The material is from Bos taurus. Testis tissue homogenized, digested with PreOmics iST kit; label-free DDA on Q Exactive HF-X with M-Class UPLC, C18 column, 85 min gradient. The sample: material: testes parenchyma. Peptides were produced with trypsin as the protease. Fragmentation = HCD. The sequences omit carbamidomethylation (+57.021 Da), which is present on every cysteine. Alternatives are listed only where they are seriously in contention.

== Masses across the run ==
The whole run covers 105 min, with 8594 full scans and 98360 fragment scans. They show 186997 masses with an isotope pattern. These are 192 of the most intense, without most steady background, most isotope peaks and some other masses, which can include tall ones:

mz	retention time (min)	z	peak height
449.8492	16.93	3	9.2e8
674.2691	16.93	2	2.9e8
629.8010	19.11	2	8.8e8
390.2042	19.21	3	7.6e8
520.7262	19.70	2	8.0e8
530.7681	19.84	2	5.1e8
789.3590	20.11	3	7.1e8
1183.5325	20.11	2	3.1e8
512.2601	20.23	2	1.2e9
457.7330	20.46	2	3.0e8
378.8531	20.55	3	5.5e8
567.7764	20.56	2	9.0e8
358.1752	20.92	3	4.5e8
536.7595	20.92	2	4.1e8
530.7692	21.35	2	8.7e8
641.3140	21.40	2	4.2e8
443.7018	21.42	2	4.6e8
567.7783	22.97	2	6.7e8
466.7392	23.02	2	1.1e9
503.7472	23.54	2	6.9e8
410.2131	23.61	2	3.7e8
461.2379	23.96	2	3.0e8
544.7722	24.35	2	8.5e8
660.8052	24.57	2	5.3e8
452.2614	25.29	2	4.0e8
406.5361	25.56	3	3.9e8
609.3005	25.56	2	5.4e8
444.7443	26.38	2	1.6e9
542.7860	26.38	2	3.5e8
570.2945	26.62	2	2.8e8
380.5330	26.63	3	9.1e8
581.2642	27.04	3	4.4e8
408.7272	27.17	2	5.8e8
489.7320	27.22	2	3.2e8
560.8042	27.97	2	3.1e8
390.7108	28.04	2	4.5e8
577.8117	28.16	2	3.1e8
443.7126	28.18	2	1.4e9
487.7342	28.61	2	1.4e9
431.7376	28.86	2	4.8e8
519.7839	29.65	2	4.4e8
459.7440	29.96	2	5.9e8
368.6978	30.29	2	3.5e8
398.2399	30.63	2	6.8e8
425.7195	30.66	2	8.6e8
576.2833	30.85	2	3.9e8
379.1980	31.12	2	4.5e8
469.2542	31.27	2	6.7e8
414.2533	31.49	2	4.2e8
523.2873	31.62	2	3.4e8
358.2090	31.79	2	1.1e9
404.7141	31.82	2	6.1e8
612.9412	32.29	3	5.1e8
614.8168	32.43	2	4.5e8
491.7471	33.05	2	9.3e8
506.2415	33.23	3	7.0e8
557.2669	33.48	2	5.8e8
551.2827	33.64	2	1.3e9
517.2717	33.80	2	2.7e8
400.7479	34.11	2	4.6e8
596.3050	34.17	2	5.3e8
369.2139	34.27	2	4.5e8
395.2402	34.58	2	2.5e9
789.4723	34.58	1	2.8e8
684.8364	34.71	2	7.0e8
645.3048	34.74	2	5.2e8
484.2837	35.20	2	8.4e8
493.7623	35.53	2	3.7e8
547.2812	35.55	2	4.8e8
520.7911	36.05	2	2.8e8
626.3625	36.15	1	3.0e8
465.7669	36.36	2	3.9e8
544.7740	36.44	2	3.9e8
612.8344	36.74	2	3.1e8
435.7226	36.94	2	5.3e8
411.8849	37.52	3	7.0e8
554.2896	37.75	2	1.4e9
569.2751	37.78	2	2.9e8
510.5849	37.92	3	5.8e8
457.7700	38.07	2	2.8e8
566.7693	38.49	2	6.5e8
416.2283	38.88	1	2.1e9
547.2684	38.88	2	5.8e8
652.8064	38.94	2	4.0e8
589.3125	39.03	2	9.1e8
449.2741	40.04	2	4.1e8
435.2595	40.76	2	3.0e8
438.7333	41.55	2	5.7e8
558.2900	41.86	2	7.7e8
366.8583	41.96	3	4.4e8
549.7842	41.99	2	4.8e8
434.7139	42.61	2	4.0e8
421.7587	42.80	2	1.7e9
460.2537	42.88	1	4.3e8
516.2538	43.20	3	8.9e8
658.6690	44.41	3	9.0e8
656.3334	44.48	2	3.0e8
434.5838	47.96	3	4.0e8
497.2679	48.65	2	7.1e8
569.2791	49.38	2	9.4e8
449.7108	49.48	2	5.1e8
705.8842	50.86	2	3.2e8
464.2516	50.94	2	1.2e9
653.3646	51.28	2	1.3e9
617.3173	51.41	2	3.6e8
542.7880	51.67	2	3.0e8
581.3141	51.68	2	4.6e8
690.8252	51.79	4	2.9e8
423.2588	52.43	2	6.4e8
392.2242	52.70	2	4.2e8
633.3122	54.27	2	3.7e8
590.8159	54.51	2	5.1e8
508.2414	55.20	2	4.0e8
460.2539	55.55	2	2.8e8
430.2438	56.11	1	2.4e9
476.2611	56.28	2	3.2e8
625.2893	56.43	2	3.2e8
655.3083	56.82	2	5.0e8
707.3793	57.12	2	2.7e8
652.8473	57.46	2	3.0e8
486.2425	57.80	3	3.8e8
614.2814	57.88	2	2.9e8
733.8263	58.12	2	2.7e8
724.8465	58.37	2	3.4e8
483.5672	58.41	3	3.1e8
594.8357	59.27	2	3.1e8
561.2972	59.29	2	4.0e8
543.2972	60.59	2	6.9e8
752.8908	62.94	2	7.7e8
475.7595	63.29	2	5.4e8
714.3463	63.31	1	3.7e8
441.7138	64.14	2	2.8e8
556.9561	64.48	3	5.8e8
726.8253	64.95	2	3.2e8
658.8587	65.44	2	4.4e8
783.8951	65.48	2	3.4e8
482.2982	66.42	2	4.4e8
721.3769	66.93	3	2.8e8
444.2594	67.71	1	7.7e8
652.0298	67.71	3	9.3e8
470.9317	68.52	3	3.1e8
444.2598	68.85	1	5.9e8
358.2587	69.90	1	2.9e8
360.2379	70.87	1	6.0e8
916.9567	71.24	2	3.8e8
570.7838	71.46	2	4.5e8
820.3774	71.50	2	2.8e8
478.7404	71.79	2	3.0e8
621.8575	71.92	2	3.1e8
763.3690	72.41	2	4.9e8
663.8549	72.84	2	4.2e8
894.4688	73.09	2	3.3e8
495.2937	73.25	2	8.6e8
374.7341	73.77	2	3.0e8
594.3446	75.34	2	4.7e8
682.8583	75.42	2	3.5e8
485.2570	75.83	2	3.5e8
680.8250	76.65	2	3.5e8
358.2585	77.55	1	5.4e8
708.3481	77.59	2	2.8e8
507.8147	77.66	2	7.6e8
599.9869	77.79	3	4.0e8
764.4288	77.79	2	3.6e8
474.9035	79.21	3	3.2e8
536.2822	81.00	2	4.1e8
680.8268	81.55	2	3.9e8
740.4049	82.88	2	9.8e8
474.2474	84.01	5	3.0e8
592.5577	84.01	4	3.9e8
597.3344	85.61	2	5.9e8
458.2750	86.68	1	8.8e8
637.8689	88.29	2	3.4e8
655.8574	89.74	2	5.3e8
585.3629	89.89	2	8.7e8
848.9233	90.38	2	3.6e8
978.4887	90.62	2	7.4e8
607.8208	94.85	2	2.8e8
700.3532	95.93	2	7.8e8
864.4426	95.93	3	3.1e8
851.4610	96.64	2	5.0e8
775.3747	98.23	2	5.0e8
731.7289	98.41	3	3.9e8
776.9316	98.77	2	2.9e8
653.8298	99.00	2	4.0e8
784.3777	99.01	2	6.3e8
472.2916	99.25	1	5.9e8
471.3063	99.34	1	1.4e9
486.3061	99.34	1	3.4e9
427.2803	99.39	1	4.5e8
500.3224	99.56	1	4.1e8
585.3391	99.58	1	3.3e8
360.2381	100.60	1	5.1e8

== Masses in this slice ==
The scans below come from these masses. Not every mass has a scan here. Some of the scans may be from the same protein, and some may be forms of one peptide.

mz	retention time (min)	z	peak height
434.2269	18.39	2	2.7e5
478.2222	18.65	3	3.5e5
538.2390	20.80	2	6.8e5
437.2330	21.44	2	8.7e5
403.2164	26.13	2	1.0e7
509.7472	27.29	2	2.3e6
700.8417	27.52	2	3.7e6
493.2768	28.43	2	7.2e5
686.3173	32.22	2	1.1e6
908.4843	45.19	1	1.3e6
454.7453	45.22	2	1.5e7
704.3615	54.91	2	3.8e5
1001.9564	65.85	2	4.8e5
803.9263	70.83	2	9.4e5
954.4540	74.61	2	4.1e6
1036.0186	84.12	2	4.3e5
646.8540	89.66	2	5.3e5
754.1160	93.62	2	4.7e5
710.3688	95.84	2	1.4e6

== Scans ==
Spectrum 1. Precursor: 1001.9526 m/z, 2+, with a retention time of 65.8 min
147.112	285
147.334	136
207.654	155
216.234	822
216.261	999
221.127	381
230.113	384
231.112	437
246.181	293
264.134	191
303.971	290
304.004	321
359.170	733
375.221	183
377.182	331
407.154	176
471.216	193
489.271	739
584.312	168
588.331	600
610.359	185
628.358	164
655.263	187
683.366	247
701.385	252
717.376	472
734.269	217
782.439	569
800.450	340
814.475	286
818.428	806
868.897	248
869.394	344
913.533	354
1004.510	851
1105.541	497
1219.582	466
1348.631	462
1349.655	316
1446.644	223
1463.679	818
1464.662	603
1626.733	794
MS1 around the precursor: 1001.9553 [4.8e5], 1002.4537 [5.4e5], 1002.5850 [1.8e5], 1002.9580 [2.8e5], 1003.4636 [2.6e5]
Assignment: FTQYDENTWTEVNEVK [0.99]
Annotation: 147.112 y1; 221.127 a2; 230.113 internal TQ; 231.112 b2-H2O; 246.181 y2; 359.170 b3-H2O; 375.221 y3; 377.182 b3; 407.154 internal QYD; 489.271 y4; 588.331 y5; 655.263 b5; 717.376 y6; 818.428 y7; 868.897 y14-H2O²⁺; 869.394 y14-NH3²⁺; 1004.510 y8; 1105.541 y9; 1219.582 y10; 1348.631 y11; 1446.644 y12-NH3; 1463.679 y12; 1626.733 y13

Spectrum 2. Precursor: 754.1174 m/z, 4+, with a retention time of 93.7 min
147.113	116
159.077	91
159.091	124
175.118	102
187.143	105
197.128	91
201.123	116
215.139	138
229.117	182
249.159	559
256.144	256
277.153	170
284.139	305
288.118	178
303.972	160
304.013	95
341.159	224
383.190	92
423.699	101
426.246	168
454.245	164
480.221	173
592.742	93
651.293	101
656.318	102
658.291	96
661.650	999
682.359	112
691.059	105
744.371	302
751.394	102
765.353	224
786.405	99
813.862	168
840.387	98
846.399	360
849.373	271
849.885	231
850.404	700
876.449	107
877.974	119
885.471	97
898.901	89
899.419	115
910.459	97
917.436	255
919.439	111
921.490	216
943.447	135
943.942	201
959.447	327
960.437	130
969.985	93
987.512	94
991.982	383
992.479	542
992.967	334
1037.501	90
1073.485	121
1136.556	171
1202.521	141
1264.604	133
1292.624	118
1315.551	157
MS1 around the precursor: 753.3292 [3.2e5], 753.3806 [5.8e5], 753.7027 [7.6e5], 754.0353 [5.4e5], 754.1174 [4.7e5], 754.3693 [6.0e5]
Assignment: ESGGHHYVSM[Oxidation]TLPVDAVLSVAPEETWGK as its M+1 isotope [0.85] or another sequence or form [0.15]
Annotation: 147.113 y1; 159.091 imm W; 423.699 y7²⁺; 592.742 b11-H2O²⁺; 658.291 b12²⁺; 751.394 y14²⁺; 813.862 b15²⁺; 840.387 b16-H2O²⁺; 846.399 y7; 849.373 b16²⁺; 898.901 b17²⁺; 899.419 y8-H2O; 917.436 y8; 1264.604 y23-NH3²⁺; 1315.551 b12

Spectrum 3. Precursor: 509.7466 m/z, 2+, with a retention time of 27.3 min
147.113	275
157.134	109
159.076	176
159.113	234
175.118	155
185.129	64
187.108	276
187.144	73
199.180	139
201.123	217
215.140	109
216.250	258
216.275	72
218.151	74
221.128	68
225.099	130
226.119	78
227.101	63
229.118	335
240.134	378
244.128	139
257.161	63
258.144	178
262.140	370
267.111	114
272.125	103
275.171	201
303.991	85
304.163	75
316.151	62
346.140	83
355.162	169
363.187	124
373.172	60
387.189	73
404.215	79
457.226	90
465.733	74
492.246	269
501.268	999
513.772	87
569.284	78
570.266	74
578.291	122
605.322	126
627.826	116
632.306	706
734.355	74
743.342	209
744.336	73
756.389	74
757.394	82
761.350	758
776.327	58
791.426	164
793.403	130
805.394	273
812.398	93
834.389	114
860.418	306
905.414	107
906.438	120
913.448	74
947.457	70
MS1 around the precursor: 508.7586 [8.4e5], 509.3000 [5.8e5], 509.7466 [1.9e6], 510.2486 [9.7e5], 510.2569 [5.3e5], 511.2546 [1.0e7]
Assignment: ASVEMPEQK [0.99]
Annotation: 147.113 y1; 159.076 b2; 159.113 internal SV-CO; 187.108 internal SV; 201.123 internal VE-CO; 227.101 internal PE; 229.118 internal VE; 240.134 b3-H2O; 257.161 y2-H2O; 258.144 b3; 275.171 y2; 316.151 internal SVE; 355.162 internal PEQ; 387.189 b4; 404.215 y3; 501.268 y4; 632.306 y5; 743.342 y6-H2O; 761.350 y6; 860.418 y7; 947.457 y8

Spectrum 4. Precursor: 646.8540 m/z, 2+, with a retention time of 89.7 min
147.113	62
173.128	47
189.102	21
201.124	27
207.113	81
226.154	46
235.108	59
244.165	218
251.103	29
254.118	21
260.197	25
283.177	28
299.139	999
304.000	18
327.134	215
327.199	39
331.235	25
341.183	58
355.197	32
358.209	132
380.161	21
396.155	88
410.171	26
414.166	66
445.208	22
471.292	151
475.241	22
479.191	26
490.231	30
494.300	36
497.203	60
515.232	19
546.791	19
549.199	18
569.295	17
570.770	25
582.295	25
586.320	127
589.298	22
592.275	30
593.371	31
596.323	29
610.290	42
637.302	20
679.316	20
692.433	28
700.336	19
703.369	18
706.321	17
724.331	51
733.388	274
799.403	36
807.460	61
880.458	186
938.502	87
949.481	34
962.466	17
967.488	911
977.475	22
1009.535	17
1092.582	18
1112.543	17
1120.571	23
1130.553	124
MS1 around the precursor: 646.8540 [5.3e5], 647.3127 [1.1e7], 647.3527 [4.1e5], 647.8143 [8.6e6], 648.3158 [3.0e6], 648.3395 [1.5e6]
Assignment: not identified
Part of the spectrum fits: YYSFFDLNPK, charge 2, m/z 647.31; its peaks: 147.113 y1; 244.165 y2; 327.134 b2; 358.209 y3; 414.166 b3; 471.292 y4; 586.320 y5; 733.388 y6; 880.458 y7; 967.488 y8; 1130.553 y9

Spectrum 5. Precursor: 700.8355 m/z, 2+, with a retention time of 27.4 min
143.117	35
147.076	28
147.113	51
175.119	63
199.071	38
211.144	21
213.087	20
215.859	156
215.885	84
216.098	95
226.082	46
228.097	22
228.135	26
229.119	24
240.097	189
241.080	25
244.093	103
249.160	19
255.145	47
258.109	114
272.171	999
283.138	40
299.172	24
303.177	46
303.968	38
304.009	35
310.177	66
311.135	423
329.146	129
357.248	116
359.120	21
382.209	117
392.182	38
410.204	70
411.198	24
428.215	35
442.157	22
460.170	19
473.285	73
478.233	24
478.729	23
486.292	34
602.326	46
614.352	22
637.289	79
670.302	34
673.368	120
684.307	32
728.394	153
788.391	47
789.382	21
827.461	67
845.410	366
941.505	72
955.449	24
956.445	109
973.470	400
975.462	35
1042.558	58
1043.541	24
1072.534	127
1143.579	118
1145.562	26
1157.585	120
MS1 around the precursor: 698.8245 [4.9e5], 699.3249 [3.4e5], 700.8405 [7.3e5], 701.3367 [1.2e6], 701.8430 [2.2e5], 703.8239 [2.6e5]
Assignment: NEDTNVNQEPLK [0.99]
Annotation: 147.113 y1; 216.098 a2; 226.082 b2-H2O; 244.093 b2; 357.248 y3; 359.120 b3; 442.157 b4-H2O; 460.170 b4; 486.292 y4; 614.352 y5; 728.394 y6; 827.461 y7; 941.505 y8; 1042.558 y9; 1157.585 y10
Looks chimeric with: EQAVQGDAEGLQR, charge 2, m/z 700.84; its peaks: 175.119 y1; 258.109 b2; 303.177 y2; 329.146 b3; 428.215 b4; 473.285 y4; 602.326 y5; 788.391 y7; 845.410 y8; 973.470 y9; 1072.534 y10; 1143.579 y11

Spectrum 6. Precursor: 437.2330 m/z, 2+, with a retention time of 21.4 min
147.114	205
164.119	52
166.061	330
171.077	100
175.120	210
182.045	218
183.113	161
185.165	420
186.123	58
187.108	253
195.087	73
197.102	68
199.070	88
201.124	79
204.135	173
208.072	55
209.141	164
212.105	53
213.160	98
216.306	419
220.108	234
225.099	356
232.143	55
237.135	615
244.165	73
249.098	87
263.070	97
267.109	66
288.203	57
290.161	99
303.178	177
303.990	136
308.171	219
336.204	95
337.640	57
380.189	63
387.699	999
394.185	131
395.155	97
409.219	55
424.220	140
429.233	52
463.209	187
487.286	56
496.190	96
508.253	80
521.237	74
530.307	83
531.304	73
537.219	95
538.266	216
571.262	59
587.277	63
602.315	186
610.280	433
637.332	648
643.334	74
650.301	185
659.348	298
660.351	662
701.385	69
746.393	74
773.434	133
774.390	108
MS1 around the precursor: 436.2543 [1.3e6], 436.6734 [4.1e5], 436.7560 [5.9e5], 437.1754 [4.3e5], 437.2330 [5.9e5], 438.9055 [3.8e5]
Assignment: VHLDFSR [0.85] or another sequence or form [0.15]
Annotation: 175.120 y1; 209.141 a2; 237.135 b2; 387.699 y6²⁺; 409.219 y3; 637.332 y5; 774.390 y6

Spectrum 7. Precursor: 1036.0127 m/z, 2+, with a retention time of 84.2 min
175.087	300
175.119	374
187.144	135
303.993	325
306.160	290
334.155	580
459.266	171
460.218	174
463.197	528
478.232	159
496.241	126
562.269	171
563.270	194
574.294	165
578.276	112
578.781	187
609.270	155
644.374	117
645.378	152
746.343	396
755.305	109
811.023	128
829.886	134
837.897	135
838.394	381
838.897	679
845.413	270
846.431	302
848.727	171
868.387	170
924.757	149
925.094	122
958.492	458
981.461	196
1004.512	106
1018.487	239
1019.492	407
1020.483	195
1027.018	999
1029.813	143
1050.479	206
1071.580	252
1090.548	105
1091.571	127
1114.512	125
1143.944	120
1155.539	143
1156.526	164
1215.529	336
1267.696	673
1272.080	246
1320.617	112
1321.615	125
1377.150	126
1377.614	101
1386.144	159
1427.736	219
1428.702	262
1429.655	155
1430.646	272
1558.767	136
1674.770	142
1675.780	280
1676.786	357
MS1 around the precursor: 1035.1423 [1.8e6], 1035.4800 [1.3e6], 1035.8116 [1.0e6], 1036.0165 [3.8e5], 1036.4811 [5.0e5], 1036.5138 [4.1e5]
Assignment: QPLSSMCPVIIVGDDGQVR [0.90]
Annotation: 175.119 y1; 459.266 y4; 496.241 b5-NH3; 574.294 y5; 746.343 y7; 845.413 y8; 958.492 y9; 1027.018 p-H2O²⁺; 1071.580 y10; 1267.696 y12; 1427.736 y13; 1558.767 y14

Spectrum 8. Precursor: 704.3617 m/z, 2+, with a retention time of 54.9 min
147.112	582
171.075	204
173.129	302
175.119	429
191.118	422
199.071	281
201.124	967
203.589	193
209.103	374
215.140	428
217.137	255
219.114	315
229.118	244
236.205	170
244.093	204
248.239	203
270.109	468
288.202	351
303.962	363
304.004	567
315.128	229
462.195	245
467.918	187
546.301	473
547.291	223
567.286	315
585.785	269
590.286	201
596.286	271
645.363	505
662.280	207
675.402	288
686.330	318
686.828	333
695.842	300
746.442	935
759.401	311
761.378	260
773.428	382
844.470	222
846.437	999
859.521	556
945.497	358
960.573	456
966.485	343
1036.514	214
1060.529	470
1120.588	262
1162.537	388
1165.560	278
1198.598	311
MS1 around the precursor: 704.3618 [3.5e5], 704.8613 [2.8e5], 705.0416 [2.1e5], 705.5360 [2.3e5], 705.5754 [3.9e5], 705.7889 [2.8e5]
Assignment: DTACTIAATASVVK [0.99]
Annotation: 147.112 y1; 199.071 b2-H2O; 270.109 b3-H2O; 662.280 b6; 675.402 y7; 695.842 p-NH3²⁺; 746.442 y8; 859.521 y9; 960.573 y10; 1162.537 b12
Looks chimeric with: FAQDVSQDDLIR, charge 2, m/z 703.85; its peaks: 175.119 y1; 219.114 b2; 288.202 y2; 462.195 b4; 759.401 y6; 945.497 y8; 1060.529 y9

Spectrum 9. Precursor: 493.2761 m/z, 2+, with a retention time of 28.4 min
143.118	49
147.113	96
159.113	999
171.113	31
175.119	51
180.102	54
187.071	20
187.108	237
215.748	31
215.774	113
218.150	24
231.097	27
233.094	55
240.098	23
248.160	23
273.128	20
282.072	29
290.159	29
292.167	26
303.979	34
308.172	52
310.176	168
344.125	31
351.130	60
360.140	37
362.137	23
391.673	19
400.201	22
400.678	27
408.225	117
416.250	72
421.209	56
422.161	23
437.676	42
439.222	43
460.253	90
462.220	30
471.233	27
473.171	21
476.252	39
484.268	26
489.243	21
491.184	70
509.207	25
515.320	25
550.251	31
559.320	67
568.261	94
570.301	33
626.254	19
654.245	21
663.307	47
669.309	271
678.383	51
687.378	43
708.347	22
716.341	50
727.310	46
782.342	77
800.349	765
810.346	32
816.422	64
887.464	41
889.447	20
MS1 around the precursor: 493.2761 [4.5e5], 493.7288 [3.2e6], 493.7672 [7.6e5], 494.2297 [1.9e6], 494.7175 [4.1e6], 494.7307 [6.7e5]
Assignment: GLHYVPATK [0.90]
Annotation: 143.118 a2; 147.113 y1; 171.113 b2; 248.160 y2; 290.159 b3-H2O; 308.172 b3; 408.225 y7²⁺; 416.250 y4; 471.233 b4; 484.268 p-H2O²⁺; 515.320 y5; 570.301 b5; 678.383 y6
Looks chimeric with: SVMTEEYK, charge 2, m/z 493.73; its peaks: 187.108 b2; 310.176 y2; 439.222 y3; 568.261 y4; 669.309 y5; 800.349 y6

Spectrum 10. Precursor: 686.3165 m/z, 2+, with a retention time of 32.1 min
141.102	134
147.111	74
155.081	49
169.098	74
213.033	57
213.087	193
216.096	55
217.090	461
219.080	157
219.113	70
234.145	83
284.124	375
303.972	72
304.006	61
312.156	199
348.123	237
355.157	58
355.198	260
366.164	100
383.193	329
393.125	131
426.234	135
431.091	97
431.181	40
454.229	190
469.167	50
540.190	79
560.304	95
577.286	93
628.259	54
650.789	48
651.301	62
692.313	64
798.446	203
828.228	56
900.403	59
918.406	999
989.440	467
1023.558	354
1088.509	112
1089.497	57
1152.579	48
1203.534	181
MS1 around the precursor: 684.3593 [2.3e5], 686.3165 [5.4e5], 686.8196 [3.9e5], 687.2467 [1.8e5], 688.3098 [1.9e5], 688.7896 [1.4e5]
Assignment: APDVAPEDVDESK [0.99]
Annotation: 141.102 a2; 147.111 y1; 169.098 b2; 213.087 internal PD; 234.145 y2; 284.124 b3; 312.156 internal PDV; 355.198 a4; 383.193 b4; 426.234 a5; 454.229 b5; 577.286 y5; 650.789 y12²⁺; 692.313 y6; 900.403 y8-H2O; 918.406 y8; 989.440 y9; 1088.509 y10; 1203.534 y11

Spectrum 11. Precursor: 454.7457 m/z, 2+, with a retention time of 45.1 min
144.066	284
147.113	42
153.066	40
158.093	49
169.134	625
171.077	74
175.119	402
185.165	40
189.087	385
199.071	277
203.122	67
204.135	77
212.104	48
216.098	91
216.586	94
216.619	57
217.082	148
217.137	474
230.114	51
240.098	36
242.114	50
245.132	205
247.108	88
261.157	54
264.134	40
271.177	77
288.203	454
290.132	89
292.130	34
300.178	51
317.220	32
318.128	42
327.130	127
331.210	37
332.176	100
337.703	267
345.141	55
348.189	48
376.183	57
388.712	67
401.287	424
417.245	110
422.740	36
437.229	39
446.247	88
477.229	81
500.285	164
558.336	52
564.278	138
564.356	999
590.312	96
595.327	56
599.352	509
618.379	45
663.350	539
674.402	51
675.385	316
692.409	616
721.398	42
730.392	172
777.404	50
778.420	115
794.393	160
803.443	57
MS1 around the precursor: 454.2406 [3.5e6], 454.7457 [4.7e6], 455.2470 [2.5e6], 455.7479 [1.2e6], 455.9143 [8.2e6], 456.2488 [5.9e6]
Assignment: DTQYLLR [0.98]
Annotation: 158.093 y1-NH3; 175.119 y1; 189.087 a2; 199.071 b2-H2O; 212.104 internal TQ-H2O; 217.082 b2; 230.114 internal TQ; 264.134 internal QY-CO; 271.177 y2-NH3; 288.203 y2; 292.130 internal QY; 327.130 b3-H2O; 345.141 b3; 401.287 y3; 564.356 y4; 675.385 y5-NH3; 692.409 y5

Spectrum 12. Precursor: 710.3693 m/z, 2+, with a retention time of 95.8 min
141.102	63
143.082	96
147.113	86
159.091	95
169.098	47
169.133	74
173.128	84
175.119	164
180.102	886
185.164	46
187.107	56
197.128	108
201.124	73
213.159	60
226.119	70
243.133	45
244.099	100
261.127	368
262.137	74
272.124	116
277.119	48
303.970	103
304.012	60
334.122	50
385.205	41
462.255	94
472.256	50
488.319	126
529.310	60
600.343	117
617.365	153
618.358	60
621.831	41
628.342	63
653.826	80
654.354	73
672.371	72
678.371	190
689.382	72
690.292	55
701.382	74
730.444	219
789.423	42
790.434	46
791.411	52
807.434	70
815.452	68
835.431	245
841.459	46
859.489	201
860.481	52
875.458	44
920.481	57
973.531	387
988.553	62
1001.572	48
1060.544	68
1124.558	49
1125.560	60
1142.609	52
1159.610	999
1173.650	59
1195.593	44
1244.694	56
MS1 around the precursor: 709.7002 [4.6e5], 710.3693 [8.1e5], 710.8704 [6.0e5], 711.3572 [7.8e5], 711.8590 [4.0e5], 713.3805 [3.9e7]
Assignment: IM[Oxidation]WNELETLVR [0.99]
Annotation: 159.091 imm W; 175.119 y1; 197.128 b2-CH4SO; 261.127 b2; 488.319 y4; 617.365 y5; 621.831 y10-CH4SO²⁺; 653.826 y10²⁺; 678.371 p-CH4SO²⁺; 690.292 b5; 730.444 y6; 859.489 y7; 973.531 y8; 1159.610 y9

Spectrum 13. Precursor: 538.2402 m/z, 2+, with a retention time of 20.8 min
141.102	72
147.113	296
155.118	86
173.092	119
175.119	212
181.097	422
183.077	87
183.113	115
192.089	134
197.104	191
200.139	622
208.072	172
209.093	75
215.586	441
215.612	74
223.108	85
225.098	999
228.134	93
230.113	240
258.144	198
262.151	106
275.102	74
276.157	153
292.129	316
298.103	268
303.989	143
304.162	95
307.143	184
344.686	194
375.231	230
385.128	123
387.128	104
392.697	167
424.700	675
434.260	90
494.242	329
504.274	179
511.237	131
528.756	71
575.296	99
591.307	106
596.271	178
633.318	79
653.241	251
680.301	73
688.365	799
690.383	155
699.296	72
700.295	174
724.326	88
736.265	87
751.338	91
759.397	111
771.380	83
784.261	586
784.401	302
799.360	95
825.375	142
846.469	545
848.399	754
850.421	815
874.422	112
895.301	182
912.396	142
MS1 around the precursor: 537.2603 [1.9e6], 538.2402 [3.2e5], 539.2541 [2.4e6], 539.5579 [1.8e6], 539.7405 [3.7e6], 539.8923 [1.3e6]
Assignment: YSTQYEER [0.90]
Annotation: 175.119 y1; 223.108 a2; 304.162 y2; 596.271 y4; 724.326 y5; 825.375 y6

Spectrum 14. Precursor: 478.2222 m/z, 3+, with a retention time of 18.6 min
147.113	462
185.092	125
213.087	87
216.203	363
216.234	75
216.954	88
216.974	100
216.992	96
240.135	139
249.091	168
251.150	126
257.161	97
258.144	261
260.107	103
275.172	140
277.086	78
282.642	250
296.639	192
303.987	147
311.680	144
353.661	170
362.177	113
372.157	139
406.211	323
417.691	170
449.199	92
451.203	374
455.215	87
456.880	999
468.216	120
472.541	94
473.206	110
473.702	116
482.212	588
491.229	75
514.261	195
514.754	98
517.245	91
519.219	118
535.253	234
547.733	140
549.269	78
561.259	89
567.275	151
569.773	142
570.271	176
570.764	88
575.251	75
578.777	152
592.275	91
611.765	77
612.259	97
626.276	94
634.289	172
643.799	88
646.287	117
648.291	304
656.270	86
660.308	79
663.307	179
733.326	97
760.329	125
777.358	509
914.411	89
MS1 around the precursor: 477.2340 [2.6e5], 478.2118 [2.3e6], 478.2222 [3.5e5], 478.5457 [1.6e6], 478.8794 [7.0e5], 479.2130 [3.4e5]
Assignment: not identified

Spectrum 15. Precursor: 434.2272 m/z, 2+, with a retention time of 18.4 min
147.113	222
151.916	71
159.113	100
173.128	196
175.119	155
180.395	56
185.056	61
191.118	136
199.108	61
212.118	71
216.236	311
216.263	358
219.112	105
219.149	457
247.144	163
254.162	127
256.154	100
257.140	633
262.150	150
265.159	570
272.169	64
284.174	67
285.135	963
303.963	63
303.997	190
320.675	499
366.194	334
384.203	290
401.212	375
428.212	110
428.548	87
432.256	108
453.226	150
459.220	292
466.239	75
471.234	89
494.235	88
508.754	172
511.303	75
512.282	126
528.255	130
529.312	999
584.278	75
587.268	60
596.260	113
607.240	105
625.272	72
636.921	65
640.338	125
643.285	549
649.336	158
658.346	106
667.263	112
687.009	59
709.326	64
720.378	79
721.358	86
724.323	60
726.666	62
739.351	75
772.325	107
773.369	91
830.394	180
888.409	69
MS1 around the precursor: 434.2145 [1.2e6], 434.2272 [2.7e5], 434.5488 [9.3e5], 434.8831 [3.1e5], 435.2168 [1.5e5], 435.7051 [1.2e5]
Assignment: FADHLHK [0.90]
Annotation: 147.113 y1; 191.118 a2; 219.112 b2; 284.174 y2; 584.278 b5; 649.336 y5; 720.378 y6
Looks chimeric with: HFVSGDEPREK, charge 3, m/z 434.21; its peaks: 285.135 b2; 384.203 b3; 432.256 y3; 471.234 b4; 528.255 b5; 529.312 y4; 643.285 b6; 658.346 y5; 772.325 b7; 830.394 y7

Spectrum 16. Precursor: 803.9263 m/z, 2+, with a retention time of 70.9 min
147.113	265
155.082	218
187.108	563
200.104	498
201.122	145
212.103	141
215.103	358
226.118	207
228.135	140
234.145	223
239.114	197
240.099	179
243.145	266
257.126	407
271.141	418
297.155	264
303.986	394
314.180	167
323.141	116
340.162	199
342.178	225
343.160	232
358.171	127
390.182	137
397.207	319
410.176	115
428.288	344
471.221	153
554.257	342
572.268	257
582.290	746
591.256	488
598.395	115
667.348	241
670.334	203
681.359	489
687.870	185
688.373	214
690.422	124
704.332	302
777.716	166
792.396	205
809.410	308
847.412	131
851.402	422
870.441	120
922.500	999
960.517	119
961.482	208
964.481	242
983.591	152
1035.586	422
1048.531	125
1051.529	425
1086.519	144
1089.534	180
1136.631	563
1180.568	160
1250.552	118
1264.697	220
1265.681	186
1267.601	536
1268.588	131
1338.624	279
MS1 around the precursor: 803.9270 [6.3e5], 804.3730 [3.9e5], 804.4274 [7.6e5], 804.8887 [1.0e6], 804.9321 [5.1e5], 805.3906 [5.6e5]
Assignment: DVQQTILQVGQYSK [0.99]
Annotation: 147.113 y1; 187.108 a2; 215.103 b2; 228.135 internal VQ; 234.145 y2; 257.126 internal QQ; 340.162 internal QQT-H2O; 343.160 b3; 358.171 internal QQT; 397.207 y3; 471.221 b4; 554.257 b5-H2O; 572.268 b5; 582.290 y5; 667.348 b6-H2O; 681.359 y6; 687.870 y12-H2O²⁺; 688.373 y12-NH3²⁺; 792.396 y7-NH3; 809.410 y7; 922.500 y8; 1035.586 y9; 1136.631 y10; 1264.697 y11
Looks chimeric with: AGAAASESLFISNHAY, charge 2, m/z 804.89; its peaks: 200.104 b3; 271.141 b4; 342.178 b5; 591.256 y5; 704.332 y6; 851.402 y7; 1051.529 y9; 1180.568 y10; 1267.601 y11

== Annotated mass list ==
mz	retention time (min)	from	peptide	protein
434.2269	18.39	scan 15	FADHLHK	CUX1
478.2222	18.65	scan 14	unlabelled	-
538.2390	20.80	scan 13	YSTQYEER	CUX1
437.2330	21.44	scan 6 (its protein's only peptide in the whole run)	VHLDFSR	ART4 (rests on one peptide)
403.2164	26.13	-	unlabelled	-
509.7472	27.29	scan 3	ASVEMPEQK	GGT1
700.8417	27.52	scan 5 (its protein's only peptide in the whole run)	NEDTNVNQEPLK	C1GALT1 (rests on one peptide)
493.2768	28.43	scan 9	GLHYVPATK	IL4I1
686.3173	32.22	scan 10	APDVAPEDVDESK	PPP1R9B
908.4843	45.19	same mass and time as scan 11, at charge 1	DTQYLLR	SERPINB6
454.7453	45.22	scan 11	DTQYLLR	SERPINB6
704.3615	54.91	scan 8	DTACTIAATASVVK	BSDC1
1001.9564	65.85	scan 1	FTQYDENTWTEVNEVK	IL4I1
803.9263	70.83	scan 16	DVQQTILQVGQYSK	DDX4
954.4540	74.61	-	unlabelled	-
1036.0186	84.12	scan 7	QPLSSMCPVIIVGDDGQVR	GGT1
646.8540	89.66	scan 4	unlabelled	-
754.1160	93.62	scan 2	ESGGHHYVSM[Oxidation]TLPVDAVLSVAPEETWGK as its M+1 isotope	UFSP2
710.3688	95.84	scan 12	IM[Oxidation]WNELETLVR	INTS13

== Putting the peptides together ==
- Scans 1 and 9: 2 peptides of L-amino-acid oxidase (IL4I1, F1N191). These scans cover residues 149-164 and 357-365 of its 589 residues.
- Scans 3 and 7: 2 peptides of Glutathione hydrolase (GGT1, G3N2D8). These scans cover residues 300-308 and 447-465 of its 568 residues.
- Scans 13 and 15: 2 peptides of Protein CASP (CUX1, A0AAA9SJ86). These scans cover residues 659-666 and 745-751 of its 766 residues.